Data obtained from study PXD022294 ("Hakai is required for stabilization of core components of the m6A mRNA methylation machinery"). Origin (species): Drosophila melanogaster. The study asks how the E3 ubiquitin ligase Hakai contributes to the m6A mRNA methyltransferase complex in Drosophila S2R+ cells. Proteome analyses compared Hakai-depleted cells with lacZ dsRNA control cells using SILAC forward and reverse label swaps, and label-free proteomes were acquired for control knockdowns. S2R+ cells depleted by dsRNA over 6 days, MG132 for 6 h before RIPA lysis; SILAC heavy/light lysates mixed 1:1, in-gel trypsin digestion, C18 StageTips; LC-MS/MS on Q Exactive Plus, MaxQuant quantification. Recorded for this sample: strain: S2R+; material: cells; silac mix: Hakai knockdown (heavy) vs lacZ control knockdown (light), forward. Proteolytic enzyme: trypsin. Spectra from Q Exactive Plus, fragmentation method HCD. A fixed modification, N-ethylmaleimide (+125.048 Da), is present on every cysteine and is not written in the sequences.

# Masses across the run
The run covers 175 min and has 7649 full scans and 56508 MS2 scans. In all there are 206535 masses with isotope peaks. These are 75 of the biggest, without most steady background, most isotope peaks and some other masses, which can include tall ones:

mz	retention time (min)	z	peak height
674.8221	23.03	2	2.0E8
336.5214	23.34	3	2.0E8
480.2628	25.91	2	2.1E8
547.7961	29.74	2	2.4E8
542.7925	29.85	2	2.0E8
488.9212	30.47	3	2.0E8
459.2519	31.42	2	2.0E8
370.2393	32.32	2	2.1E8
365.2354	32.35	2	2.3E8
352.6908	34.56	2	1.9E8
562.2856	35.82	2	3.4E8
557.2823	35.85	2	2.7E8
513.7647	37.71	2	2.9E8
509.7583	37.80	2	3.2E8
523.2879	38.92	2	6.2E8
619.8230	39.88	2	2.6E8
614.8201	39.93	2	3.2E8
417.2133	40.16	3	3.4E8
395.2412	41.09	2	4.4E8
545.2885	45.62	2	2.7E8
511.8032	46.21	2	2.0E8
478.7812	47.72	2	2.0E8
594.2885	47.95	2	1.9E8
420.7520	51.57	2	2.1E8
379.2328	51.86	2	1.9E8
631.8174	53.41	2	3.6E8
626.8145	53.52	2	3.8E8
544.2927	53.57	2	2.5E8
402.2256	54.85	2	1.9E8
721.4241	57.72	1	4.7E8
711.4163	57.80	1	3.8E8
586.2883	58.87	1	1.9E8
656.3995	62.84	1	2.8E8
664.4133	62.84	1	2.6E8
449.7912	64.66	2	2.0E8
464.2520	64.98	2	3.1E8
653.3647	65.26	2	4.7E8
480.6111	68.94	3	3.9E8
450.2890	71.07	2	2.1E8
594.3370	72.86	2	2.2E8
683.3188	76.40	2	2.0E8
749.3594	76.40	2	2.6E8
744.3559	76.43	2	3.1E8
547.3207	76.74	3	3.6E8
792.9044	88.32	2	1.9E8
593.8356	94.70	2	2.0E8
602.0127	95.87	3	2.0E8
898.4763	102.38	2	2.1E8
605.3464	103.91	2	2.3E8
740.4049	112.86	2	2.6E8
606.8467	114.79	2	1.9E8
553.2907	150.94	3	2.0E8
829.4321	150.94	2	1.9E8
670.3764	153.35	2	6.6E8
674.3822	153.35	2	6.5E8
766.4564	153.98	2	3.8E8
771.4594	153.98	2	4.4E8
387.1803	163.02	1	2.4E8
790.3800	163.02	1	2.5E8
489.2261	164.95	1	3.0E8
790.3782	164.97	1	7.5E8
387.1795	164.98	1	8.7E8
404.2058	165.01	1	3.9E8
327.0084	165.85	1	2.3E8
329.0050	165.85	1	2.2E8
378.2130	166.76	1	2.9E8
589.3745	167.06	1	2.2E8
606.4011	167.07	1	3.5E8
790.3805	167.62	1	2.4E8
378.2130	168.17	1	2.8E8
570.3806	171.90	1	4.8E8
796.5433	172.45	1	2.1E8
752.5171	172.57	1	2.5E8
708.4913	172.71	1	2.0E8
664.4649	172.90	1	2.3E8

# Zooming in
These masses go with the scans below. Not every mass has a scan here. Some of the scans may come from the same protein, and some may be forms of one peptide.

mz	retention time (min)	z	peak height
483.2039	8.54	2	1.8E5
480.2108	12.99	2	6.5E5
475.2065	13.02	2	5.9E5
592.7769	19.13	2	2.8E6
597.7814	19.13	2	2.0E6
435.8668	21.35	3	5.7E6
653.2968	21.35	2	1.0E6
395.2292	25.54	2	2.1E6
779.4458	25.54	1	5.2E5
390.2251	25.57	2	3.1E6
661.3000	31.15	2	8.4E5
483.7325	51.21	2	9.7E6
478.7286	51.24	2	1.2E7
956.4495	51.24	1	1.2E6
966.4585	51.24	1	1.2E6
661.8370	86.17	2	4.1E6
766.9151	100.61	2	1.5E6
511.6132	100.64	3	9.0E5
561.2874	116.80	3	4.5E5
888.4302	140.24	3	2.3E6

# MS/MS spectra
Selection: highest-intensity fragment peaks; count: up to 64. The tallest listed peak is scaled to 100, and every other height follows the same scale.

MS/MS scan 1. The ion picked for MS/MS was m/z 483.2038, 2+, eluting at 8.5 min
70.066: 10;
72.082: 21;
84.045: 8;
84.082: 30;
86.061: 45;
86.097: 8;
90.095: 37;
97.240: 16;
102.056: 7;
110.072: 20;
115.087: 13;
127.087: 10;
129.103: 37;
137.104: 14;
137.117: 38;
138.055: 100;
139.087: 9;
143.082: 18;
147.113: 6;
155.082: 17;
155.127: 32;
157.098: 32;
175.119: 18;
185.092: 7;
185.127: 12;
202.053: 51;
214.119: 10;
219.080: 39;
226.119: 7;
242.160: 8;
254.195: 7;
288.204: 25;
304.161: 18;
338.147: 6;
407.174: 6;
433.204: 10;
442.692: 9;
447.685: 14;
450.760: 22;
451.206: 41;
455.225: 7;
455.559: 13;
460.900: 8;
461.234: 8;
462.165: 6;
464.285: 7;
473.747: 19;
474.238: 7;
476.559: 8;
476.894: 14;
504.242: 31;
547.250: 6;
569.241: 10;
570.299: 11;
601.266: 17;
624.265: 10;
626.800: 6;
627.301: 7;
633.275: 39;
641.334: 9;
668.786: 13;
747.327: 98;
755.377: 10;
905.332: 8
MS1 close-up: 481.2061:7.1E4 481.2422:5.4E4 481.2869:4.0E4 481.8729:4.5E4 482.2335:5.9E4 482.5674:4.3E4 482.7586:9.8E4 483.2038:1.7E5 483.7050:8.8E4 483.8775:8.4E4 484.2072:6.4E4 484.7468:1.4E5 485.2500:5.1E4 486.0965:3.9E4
Suggested sequence: AM(ox)NEAEER, almost certain, 99%
Marked peaks: 175.119 = y1 | 304.161 = y2 | 433.204 = y3 | 504.242 = y4 | 747.327 = y6 | 447.685 = y7^2+ | 219.080 = b2 | 462.165 = b4 | 155.082 = b2-CH4SO | 451.206 = parent-CH4SO^2+ | 84.045 = immonium E-H2O | 102.056 = immonium E

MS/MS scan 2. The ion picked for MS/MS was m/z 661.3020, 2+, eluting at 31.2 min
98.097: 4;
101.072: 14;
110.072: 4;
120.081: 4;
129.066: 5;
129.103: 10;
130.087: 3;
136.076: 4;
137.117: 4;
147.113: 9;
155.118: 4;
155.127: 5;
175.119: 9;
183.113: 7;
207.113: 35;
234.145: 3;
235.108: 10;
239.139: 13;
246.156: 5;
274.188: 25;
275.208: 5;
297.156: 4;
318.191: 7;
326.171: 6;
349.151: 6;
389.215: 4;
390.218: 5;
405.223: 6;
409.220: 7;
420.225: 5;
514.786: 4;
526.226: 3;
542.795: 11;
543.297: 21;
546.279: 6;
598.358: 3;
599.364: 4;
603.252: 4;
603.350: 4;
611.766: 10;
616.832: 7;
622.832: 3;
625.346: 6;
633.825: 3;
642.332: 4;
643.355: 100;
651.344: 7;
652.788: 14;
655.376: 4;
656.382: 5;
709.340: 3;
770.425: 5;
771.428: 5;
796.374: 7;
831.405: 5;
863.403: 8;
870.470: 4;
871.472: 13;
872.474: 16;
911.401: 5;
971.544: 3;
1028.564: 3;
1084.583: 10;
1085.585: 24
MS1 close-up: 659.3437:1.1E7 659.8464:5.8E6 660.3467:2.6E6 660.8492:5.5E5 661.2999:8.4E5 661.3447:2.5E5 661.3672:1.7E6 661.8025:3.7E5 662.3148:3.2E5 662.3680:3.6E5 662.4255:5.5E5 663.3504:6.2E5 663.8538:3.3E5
Suggested sequence: (+26)-VGNNDSYHYAR, less likely, 25%; alternatively other, more likely than not, 75%
Marked peaks: 175.119 = y1 | 246.156 = y2 | 409.220 = y3 | 546.279 = y4 | 709.340 = y5 | 796.374 = y6 | 911.401 = y7 | 183.113 = b2 | 297.156 = b3 | 526.226 = b5 | 98.097 = a1 | 155.118 = a2 | 652.788 = parent-NH3^2+ | 110.072 = immonium H | 136.076 = immonium Y

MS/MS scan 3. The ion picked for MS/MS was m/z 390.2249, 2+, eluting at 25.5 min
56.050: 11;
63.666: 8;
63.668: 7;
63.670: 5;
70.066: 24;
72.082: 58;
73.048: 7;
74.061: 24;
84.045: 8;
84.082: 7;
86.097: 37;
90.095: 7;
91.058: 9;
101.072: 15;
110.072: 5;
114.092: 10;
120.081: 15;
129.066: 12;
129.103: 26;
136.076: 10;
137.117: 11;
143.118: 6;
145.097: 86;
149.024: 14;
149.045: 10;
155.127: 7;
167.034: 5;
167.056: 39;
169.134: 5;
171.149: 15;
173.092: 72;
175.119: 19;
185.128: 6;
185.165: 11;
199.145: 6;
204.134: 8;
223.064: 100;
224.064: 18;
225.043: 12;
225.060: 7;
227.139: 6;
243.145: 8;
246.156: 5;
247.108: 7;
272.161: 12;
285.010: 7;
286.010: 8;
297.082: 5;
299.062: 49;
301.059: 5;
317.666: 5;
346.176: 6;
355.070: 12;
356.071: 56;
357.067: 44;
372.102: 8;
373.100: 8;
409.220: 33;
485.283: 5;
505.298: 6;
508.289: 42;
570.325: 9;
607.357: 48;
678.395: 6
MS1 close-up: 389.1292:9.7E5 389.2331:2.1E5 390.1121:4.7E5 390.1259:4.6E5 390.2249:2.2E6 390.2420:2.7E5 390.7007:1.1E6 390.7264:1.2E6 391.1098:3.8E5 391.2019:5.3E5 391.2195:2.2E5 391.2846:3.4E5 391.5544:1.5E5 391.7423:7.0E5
Suggested sequence: TAVVYAR, almost certain, 99%
Marked peaks: 175.119 = y1 | 246.156 = y2 | 409.220 = y3 | 508.289 = y4 | 607.357 = y5 | 678.395 = y6 | 173.092 = b2 | 272.161 = b3 | 74.061 = a1 | 145.097 = a2 | 72.082 = immonium V | 136.076 = immonium Y

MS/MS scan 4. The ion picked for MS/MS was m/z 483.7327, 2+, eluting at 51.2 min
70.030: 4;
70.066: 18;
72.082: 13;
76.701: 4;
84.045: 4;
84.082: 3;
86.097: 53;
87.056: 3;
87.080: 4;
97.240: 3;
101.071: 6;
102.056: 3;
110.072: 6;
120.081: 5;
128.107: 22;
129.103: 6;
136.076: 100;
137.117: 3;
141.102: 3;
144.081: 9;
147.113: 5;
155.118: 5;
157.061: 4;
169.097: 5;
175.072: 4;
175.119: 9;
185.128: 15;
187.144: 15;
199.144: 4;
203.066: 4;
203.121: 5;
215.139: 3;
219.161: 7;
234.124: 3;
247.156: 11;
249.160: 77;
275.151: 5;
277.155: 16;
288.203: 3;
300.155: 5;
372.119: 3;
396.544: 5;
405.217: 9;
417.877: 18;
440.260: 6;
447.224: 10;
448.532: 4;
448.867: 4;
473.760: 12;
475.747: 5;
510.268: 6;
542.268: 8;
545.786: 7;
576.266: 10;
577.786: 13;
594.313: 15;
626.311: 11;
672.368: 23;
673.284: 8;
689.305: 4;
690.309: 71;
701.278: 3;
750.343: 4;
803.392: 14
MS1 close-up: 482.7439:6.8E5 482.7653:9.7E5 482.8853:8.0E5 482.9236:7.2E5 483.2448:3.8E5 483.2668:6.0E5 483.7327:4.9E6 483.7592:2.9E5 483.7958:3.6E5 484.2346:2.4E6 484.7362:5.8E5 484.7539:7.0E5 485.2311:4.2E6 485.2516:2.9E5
Suggested sequence: YLNEFDR(+10), almost certain, 99%
Marked peaks: 185.128 = y1 | 300.155 = y2 | 447.224 = y3 | 576.266 = y4 | 690.309 = y5 | 803.392 = y6 | 277.155 = b2 | 673.284 = y5-NH3 | 249.160 = a2 | 84.045 = immonium E-H2O | 86.097 = immonium L/I | 87.056 = immonium N | 102.056 = immonium E | 120.081 = immonium F | 136.076 = immonium Y

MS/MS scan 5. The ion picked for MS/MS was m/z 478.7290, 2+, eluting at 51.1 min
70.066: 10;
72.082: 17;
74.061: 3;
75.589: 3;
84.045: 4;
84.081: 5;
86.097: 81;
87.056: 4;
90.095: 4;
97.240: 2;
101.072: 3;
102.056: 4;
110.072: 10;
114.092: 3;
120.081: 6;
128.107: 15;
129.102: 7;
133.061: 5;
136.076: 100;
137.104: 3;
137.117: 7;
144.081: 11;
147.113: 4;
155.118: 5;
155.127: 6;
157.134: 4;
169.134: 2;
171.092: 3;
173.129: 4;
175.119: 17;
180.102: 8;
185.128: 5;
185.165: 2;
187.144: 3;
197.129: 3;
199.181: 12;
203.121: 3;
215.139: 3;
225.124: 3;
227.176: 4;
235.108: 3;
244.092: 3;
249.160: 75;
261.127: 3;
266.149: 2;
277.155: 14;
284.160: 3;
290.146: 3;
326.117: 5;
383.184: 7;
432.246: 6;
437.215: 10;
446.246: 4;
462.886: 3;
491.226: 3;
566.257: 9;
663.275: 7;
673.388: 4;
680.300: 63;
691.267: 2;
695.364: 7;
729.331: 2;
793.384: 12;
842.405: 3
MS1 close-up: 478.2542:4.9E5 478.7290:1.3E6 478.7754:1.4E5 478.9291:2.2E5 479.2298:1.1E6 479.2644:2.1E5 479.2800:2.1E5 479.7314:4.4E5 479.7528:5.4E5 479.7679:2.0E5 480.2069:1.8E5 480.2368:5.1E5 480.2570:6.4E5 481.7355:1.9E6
Relative to scan 4, the neutral mass is about 10.01 Da lighter. Shared peaks include scan 4's b2. Shifted by that mass: that scan's y1 to 175.119, y2 to 290.146, y3 to 437.215, y4 to 566.257, y5 to 680.300.
Suggested sequence: YLNEFDR, almost certain, 99%
Marked peaks: 175.119 = y1 | 290.146 = y2 | 437.215 = y3 | 566.257 = y4 | 680.300 = y5 | 793.384 = y6 | 277.155 = b2 | 663.275 = y5-NH3 | 249.160 = a2 | 244.092 = int NE | 84.045 = immonium E-H2O | 86.097 = immonium L/I | 87.056 = immonium N | 102.056 = immonium E | 120.081 = immonium F | 136.076 = immonium Y

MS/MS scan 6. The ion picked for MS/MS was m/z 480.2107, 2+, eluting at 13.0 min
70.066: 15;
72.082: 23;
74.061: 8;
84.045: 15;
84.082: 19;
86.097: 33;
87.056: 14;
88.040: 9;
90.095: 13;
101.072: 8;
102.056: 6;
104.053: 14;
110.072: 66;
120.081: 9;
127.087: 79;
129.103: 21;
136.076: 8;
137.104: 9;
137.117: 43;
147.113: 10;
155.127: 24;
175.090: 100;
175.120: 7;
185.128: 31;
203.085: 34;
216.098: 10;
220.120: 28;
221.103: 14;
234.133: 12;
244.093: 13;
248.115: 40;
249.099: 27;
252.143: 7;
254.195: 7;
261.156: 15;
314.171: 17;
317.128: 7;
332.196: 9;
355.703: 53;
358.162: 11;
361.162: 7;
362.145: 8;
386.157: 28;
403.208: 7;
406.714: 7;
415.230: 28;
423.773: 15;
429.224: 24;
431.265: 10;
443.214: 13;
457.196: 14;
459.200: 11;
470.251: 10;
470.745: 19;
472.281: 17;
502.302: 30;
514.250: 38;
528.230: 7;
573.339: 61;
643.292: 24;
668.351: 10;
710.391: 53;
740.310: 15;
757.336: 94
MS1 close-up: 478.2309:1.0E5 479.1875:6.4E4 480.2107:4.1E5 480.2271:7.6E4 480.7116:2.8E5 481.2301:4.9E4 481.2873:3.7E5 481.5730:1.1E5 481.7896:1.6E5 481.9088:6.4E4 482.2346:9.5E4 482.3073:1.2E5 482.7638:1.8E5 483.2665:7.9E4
Suggested sequence: AMNEAEER(+10), almost certain, 99%
Marked peaks: 185.128 = y1 | 314.171 = y2 | 443.214 = y3 | 514.250 = y4 | 643.292 = y5 | 757.336 = y6 | 203.085 = b2 | 317.128 = b3 | 740.310 = y6-NH3 | 175.090 = a2 | 84.045 = immonium E-H2O | 87.056 = immonium N | 102.056 = immonium E | 104.053 = immonium M

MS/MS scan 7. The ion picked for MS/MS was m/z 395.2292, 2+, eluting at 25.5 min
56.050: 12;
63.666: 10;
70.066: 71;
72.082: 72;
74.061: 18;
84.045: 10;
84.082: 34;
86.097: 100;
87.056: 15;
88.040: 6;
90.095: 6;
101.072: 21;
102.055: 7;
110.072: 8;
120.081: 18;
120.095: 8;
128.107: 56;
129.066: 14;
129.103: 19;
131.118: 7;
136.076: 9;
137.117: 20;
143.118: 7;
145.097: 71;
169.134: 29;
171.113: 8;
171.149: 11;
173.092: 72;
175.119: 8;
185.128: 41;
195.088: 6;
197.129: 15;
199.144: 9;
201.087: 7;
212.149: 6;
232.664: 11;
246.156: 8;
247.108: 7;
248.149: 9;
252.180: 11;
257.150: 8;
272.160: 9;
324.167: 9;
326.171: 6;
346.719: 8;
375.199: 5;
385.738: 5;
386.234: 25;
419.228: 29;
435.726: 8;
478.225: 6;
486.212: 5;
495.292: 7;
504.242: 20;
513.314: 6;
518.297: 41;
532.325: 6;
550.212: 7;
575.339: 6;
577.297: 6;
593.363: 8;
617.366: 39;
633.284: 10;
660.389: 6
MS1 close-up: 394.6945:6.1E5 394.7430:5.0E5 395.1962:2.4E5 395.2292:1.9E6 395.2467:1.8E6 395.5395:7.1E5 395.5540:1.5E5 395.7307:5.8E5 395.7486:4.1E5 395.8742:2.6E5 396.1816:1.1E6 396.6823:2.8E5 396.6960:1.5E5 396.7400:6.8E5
Compared with scan 3, this peptide measures about 10.01 Da heavier. The peaks in common include scan 3's b2 and b3. Shifted by that mass: scan 3's y1 to 185.128, y3 to 419.228, y4 to 518.297, y5 to 617.366.
Suggested sequence: TAVVYAR(+10), highly likely, 95%
Marked peaks: 185.128 = y1 | 419.228 = y3 | 518.297 = y4 | 617.366 = y5 | 173.092 = b2 | 272.160 = b3 | 74.061 = a1 | 145.097 = a2 | 72.082 = immonium V | 136.076 = immonium Y

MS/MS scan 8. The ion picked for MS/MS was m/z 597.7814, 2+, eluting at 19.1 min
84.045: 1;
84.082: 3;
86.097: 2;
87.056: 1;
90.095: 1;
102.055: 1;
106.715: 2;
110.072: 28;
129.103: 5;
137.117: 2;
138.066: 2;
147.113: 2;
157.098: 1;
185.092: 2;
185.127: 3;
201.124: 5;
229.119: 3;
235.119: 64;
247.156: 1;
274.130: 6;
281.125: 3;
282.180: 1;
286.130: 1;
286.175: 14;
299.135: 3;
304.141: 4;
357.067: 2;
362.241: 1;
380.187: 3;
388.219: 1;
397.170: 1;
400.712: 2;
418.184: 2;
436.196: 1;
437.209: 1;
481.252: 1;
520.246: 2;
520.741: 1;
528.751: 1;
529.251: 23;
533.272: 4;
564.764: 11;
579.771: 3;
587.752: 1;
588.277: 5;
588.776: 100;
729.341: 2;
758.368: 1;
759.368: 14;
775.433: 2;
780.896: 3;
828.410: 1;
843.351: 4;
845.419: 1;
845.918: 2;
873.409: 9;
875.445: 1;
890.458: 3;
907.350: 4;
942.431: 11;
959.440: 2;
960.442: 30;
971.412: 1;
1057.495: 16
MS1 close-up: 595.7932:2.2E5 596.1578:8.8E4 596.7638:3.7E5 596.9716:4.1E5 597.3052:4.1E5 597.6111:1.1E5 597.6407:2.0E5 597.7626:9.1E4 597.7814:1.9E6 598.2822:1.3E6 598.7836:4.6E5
Suggested sequence: HPSNPEGYAGR(+10), almost certain, 99%
Marked peaks: 185.127 = y1 | 533.272 = y5 | 759.368 = y7 | 380.187 = y7^2+ | 873.409 = y8 | 437.209 = y8^2+ | 960.442 = y9 | 1057.495 = y10 | 529.251 = y10^2+ | 235.119 = b2 | 436.196 = b4 | 942.431 = y9-H2O | 520.246 = y10-H2O^2+ | 520.741 = y10-NH3^2+ | 304.141 = b3-H2O | 418.184 = b4-H2O | 588.776 = parent-H2O^2+ | 157.098 = int PS-CO | 185.092 = int PS | 281.125 = int PSN-H2O | 299.135 = int PSN | 84.045 = immonium E-H2O | 87.056 = immonium N | 102.055 = immonium E | 110.072 = immonium H

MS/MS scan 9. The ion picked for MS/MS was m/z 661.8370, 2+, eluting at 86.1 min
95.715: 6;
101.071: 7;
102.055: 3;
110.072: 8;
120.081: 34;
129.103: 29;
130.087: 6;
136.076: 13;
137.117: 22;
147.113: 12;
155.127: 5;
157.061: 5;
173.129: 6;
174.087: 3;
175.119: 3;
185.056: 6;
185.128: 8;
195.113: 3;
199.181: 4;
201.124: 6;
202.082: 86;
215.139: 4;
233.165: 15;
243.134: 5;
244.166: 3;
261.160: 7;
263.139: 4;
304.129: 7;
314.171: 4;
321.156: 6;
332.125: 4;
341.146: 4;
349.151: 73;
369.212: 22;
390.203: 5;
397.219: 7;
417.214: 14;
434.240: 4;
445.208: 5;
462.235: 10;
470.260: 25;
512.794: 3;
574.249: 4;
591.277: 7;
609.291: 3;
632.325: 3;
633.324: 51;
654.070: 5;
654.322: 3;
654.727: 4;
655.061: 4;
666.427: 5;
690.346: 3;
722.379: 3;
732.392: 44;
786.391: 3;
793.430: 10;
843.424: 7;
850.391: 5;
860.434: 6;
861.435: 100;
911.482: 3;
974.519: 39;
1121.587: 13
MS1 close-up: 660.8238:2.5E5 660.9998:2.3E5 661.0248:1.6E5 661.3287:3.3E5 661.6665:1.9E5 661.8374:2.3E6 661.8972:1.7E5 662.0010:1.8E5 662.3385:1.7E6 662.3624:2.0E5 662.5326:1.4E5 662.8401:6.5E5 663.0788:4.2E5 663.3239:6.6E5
Suggested sequence: SNFIEVYTPSR(+10), almost certain, 99%
Marked peaks: 185.128 = y1 | 369.212 = y3 | 470.260 = y4 | 633.324 = y5 | 732.392 = y6 | 861.435 = y7 | 974.519 = y8 | 1121.587 = y9 | 202.082 = b2 | 349.151 = b3 | 462.235 = b4 | 591.277 = b5 | 690.346 = b6 | 843.424 = y7-H2O | 185.056 = b2-NH3 | 332.125 = b3-NH3 | 445.208 = b4-NH3 | 574.249 = b5-NH3 | 174.087 = a2 | 321.156 = a3 | 434.240 = a4 | 215.139 = int IE-CO | 233.165 = int FI-CO | 243.134 = int IE | 261.160 = int FI | 263.139 = int VY | 390.203 = int FIE | 102.055 = immonium E | 120.081 = immonium F | 136.076 = immonium Y

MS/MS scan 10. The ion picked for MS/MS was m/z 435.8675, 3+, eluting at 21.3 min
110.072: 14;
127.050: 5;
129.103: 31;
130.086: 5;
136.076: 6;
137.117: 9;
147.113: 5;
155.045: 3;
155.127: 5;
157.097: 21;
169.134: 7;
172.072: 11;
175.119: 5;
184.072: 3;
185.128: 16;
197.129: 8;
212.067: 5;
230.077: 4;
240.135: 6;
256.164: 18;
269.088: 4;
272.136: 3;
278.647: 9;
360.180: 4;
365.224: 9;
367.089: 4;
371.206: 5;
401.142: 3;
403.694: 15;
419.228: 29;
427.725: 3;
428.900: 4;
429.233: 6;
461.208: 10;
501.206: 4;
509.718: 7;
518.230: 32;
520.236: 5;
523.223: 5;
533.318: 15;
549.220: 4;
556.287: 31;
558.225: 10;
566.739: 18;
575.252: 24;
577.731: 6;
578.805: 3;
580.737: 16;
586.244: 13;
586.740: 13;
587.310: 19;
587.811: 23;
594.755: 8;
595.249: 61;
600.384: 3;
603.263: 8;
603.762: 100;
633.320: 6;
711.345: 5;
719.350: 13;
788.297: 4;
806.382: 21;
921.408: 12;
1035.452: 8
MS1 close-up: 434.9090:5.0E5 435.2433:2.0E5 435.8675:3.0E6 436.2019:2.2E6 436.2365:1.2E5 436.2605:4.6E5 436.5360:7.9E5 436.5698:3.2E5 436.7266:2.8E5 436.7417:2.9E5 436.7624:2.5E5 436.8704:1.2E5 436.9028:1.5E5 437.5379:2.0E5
Suggested sequence: VGNNDSYHYAR(+10), almost certain, 99%
Marked peaks: 185.128 = y1 | 256.164 = y2 | 419.228 = y3 | 556.287 = y4 | 278.647 = y4^2+ | 719.350 = y5 | 360.180 = y5^2+ | 806.382 = y6 | 403.694 = y6^2+ | 921.408 = y7 | 461.208 = y7^2+ | 1035.452 = y8 | 518.230 = y8^2+ | 575.252 = y9^2+ | 603.762 = y10^2+ | 157.097 = b2 | 509.718 = y8-NH3^2+ | 566.739 = y9-NH3^2+ | 594.755 = y10-H2O^2+ | 595.249 = y10-NH3^2+ | 129.103 = a2 | 172.072 = int GN | 230.077 = int ND | 401.142 = int GNND | 110.072 = immonium H | 136.076 = immonium Y

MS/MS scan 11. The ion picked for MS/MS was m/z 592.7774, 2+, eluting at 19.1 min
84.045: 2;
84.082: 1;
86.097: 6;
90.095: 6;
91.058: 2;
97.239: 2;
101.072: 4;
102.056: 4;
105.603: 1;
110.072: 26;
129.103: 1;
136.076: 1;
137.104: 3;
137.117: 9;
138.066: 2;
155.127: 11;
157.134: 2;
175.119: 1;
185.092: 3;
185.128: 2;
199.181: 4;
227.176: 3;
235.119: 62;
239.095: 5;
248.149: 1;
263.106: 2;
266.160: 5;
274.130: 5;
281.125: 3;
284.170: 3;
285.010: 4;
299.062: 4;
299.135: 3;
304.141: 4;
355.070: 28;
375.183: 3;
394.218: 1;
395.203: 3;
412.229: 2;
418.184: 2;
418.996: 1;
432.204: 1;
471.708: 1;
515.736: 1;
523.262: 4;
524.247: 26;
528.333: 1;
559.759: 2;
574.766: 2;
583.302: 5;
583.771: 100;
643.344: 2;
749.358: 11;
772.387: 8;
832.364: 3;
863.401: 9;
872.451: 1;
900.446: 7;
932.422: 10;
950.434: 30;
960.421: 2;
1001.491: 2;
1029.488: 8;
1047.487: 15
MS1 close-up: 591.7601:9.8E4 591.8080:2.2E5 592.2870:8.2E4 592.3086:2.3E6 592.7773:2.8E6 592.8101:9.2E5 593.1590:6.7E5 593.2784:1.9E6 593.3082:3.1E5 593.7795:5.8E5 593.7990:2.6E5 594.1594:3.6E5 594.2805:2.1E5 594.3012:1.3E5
Against scan 8, the neutral mass is about 10.01 Da lighter. Recurring here: scan 8's b2. Moved by the same mass, divided by the ion's charge: scan 8's y1 to 175.119, y5 to 523.262, y7 to 749.358, y7^2+ to 375.183, y8 to 863.401.
Suggested sequence: HPSNPEGYAGR, almost certain, 99%
Marked peaks: 175.119 = y1 | 523.262 = y5 | 749.358 = y7 | 375.183 = y7^2+ | 863.401 = y8 | 432.204 = y8^2+ | 950.434 = y9 | 1047.487 = y10 | 524.247 = y10^2+ | 235.119 = b2 | 932.422 = y9-H2O | 515.736 = y10-NH3^2+ | 304.141 = b3-H2O | 418.184 = b4-H2O | 583.771 = parent-H2O^2+ | 185.092 = int PS | 281.125 = int PSN-H2O | 299.135 = int PSN | 84.045 = immonium E-H2O | 102.056 = immonium E | 110.072 = immonium H | 136.076 = immonium Y

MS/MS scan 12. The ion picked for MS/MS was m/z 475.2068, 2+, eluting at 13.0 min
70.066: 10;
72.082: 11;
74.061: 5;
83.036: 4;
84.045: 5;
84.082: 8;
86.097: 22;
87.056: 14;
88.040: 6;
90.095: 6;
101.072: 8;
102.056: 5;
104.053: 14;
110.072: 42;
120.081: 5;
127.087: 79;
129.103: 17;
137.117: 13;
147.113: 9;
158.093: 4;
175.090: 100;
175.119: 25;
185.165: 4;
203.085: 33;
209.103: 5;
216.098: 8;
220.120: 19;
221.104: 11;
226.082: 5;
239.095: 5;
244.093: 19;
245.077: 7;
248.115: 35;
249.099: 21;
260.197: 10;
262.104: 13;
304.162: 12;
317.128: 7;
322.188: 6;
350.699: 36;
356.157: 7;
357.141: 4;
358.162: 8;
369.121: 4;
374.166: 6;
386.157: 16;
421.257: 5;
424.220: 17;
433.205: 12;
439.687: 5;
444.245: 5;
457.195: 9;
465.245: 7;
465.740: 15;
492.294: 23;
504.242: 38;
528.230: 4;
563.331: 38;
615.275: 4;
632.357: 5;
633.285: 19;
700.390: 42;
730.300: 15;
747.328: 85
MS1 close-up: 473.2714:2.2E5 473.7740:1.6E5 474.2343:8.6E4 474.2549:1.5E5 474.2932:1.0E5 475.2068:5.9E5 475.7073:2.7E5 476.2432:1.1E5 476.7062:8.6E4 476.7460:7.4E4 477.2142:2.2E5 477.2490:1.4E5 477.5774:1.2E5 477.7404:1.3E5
Compared with scan 6, this peptide measures about 10.01 Da lighter. Shared peaks include that scan's b2 and b3. Shifted by that mass: scan 6's y1 to 175.119, y2 to 304.162, y3 to 433.205, y4 to 504.242, y5 to 633.285.
Suggested sequence: AMNEAEER, almost certain, 99%
Marked peaks: 175.119 = y1 | 304.162 = y2 | 433.205 = y3 | 504.242 = y4 | 633.285 = y5 | 747.328 = y6 | 374.166 = y6^2+ | 439.687 = y7^2+ | 203.085 = b2 | 317.128 = b3 | 158.093 = y1-NH3 | 615.275 = y5-H2O | 730.300 = y6-NH3 | 175.090 = a2 | 84.045 = immonium E-H2O | 87.056 = immonium N | 102.056 = immonium E | 104.053 = immonium M

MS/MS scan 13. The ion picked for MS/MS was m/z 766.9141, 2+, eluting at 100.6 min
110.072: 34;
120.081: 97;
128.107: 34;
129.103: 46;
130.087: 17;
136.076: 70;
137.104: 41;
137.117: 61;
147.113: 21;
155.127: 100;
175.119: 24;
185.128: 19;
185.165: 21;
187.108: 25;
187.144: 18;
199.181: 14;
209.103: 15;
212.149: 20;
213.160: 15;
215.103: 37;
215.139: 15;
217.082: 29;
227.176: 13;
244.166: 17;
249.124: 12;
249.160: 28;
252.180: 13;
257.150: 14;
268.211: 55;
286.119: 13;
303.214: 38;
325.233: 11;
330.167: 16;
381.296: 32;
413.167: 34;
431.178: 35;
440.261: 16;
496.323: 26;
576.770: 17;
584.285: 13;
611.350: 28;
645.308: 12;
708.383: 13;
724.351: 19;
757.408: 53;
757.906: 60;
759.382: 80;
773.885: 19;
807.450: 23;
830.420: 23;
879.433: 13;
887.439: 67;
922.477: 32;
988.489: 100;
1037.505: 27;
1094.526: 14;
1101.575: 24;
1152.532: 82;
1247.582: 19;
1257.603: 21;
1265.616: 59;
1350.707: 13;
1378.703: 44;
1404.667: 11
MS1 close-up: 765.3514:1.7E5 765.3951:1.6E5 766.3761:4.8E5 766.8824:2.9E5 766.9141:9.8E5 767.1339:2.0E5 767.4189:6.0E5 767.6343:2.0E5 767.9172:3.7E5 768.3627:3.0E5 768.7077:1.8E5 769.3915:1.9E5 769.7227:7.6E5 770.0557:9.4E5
Suggested sequence: R(+10)QWNLVDDDLLK(+8), almost certain, 99%
Marked peaks: 155.127 = y1 | 268.211 = y2 | 381.296 = y3 | 496.323 = y4 | 611.350 = y5 | 708.383 = b5 | 807.450 = b6 | 922.477 = b7 | 1037.505 = b8 | 1152.532 = b9 | 576.770 = b9^2+ | 1265.616 = b10 | 1378.703 = b11 | 137.117 = y1-H2O | 1350.707 = a11 | 757.906 = parent-H2O^2+

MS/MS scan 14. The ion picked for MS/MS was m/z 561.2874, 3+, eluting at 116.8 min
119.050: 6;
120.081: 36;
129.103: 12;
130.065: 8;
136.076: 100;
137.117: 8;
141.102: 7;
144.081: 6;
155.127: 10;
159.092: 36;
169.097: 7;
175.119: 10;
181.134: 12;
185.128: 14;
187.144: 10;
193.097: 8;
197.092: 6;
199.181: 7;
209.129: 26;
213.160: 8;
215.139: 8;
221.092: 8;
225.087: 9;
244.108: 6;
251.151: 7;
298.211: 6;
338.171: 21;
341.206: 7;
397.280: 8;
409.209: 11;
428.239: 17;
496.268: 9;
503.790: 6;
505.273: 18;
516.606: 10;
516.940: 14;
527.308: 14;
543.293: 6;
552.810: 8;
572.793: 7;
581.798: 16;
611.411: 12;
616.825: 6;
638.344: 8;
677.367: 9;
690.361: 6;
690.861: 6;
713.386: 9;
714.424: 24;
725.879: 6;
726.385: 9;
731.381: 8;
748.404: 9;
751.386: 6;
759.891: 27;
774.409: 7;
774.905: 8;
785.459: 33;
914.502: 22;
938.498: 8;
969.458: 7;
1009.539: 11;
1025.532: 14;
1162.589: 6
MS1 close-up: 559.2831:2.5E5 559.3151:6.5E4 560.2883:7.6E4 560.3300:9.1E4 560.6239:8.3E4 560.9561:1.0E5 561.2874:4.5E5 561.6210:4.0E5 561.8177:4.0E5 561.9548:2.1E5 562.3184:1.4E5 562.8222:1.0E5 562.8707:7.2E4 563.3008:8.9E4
Suggested sequence: YGWLHSGPAWVSWK(+8), almost certain, 99%
Marked peaks: 155.127 = y1 | 341.206 = y2 | 428.239 = y3 | 527.308 = y4 | 713.386 = y5 | 938.498 = y8 | 1025.532 = y9 | 1162.589 = y10 | 581.798 = y10^2+ | 638.344 = y11^2+ | 731.381 = y12^2+ | 759.891 = y13^2+ | 221.092 = b2 | 969.458 = b9 | 137.117 = y1-H2O | 572.793 = y10-H2O^2+ | 193.097 = a2 | 136.076 = immonium Y | 159.092 = immonium W

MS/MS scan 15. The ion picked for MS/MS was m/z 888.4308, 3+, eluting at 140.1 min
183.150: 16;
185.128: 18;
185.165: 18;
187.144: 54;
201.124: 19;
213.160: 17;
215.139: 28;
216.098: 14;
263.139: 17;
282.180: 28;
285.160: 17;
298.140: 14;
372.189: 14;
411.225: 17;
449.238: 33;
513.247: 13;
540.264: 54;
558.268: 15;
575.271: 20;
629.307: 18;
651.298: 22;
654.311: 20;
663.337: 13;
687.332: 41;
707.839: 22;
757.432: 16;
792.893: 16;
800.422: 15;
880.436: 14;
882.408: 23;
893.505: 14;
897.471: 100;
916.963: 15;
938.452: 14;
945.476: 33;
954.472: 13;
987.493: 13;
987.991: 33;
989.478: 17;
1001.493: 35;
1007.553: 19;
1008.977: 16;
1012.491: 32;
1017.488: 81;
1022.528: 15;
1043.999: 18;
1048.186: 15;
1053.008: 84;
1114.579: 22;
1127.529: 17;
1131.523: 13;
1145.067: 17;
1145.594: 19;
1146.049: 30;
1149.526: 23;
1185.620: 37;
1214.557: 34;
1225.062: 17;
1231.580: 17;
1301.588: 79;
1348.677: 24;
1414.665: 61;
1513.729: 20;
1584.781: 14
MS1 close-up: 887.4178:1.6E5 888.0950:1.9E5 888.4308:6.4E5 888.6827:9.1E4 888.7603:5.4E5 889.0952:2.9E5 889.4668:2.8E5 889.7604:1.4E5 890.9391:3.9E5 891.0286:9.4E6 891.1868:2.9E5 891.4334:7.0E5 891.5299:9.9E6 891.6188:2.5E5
Suggested sequence: VGTNWAGTYQAVLSSDDPLFGGHNR picked at isotope +1, almost certain, 98%
Marked peaks: 540.264 = y5 | 687.332 = y6 | 800.422 = y7 | 897.471 = y8 | 449.238 = y8^2+ | 1012.491 = y9 | 1127.529 = y10 | 1214.557 = y11 | 1301.588 = y12 | 651.298 = y12^2+ | 1414.665 = y13 | 707.839 = y13^2+ | 1513.729 = y14 | 1584.781 = y15 | 792.893 = y15^2+ | 938.452 = y17^2+ | 1017.488 = y19^2+ | 1053.008 = y20^2+ | 1146.049 = y21^2+ | 372.189 = b4 | 558.268 = b5 | 629.307 = b6 | 1149.526 = b11 | 880.436 = y8-NH3 | 1008.977 = y19-NH3^2+ | 1043.999 = y20-H2O^2+ | 1131.523 = b11-H2O | 1231.580 = b12-NH3 | 185.165 = int VL-CO | 201.124 = int LS | 213.160 = int VL | 216.098 = int TN

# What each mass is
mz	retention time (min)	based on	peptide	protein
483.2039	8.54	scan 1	AM(ox)NEAEER	AGBE-RA
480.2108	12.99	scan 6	AMNEAEER(+10)	AGBE-RA
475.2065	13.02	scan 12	AMNEAEER	AGBE-RA
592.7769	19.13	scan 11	HPSNPEGYAGR	AGBE-RA
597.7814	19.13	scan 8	HPSNPEGYAGR(+10)	AGBE-RA
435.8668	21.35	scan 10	VGNNDSYHYAR(+10)	AGBE-RA
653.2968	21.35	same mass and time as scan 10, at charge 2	VGNNDSYHYAR(+10)	AGBE-RA
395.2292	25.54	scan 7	TAVVYAR(+10)	AGBE-RA
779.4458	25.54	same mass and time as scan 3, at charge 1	TAVVYAR	AGBE-RA
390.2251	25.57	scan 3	TAVVYAR	AGBE-RA
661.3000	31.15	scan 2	(+26)-VGNNDSYHYAR (only a guess)	AGBE-RA, if the peptide is right
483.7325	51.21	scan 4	YLNEFDR(+10)	AGBE-RA
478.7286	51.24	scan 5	YLNEFDR	AGBE-RA
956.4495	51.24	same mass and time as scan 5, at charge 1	YLNEFDR	AGBE-RA
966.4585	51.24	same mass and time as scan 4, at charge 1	YLNEFDR(+10)	AGBE-RA
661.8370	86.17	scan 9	SNFIEVYTPSR(+10)	AGBE-RA
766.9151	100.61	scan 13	R(+10)QWNLVDDDLLK(+8)	AGBE-RA
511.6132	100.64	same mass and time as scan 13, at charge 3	R(+10)QWNLVDDDLLK(+8)	AGBE-RA
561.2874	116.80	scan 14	YGWLHSGPAWVSWK(+8)	AGBE-RA
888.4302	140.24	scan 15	VGTNWAGTYQAVLSSDDPLFGGHNR picked at isotope +1	AGBE-RA

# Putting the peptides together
- Scans 1, 3, 4, 5, 6, 7, 8, 9, 10, 11, 12, 13, 14 and 15: 9 peptides of 1,4-alpha-glucan branching enzyme (AGBE-RA, U3NIM6). These scans cover residues 578-600, 603-631, 662-686 and 693-721 of its 724 residues. Scan 2 may belong here too.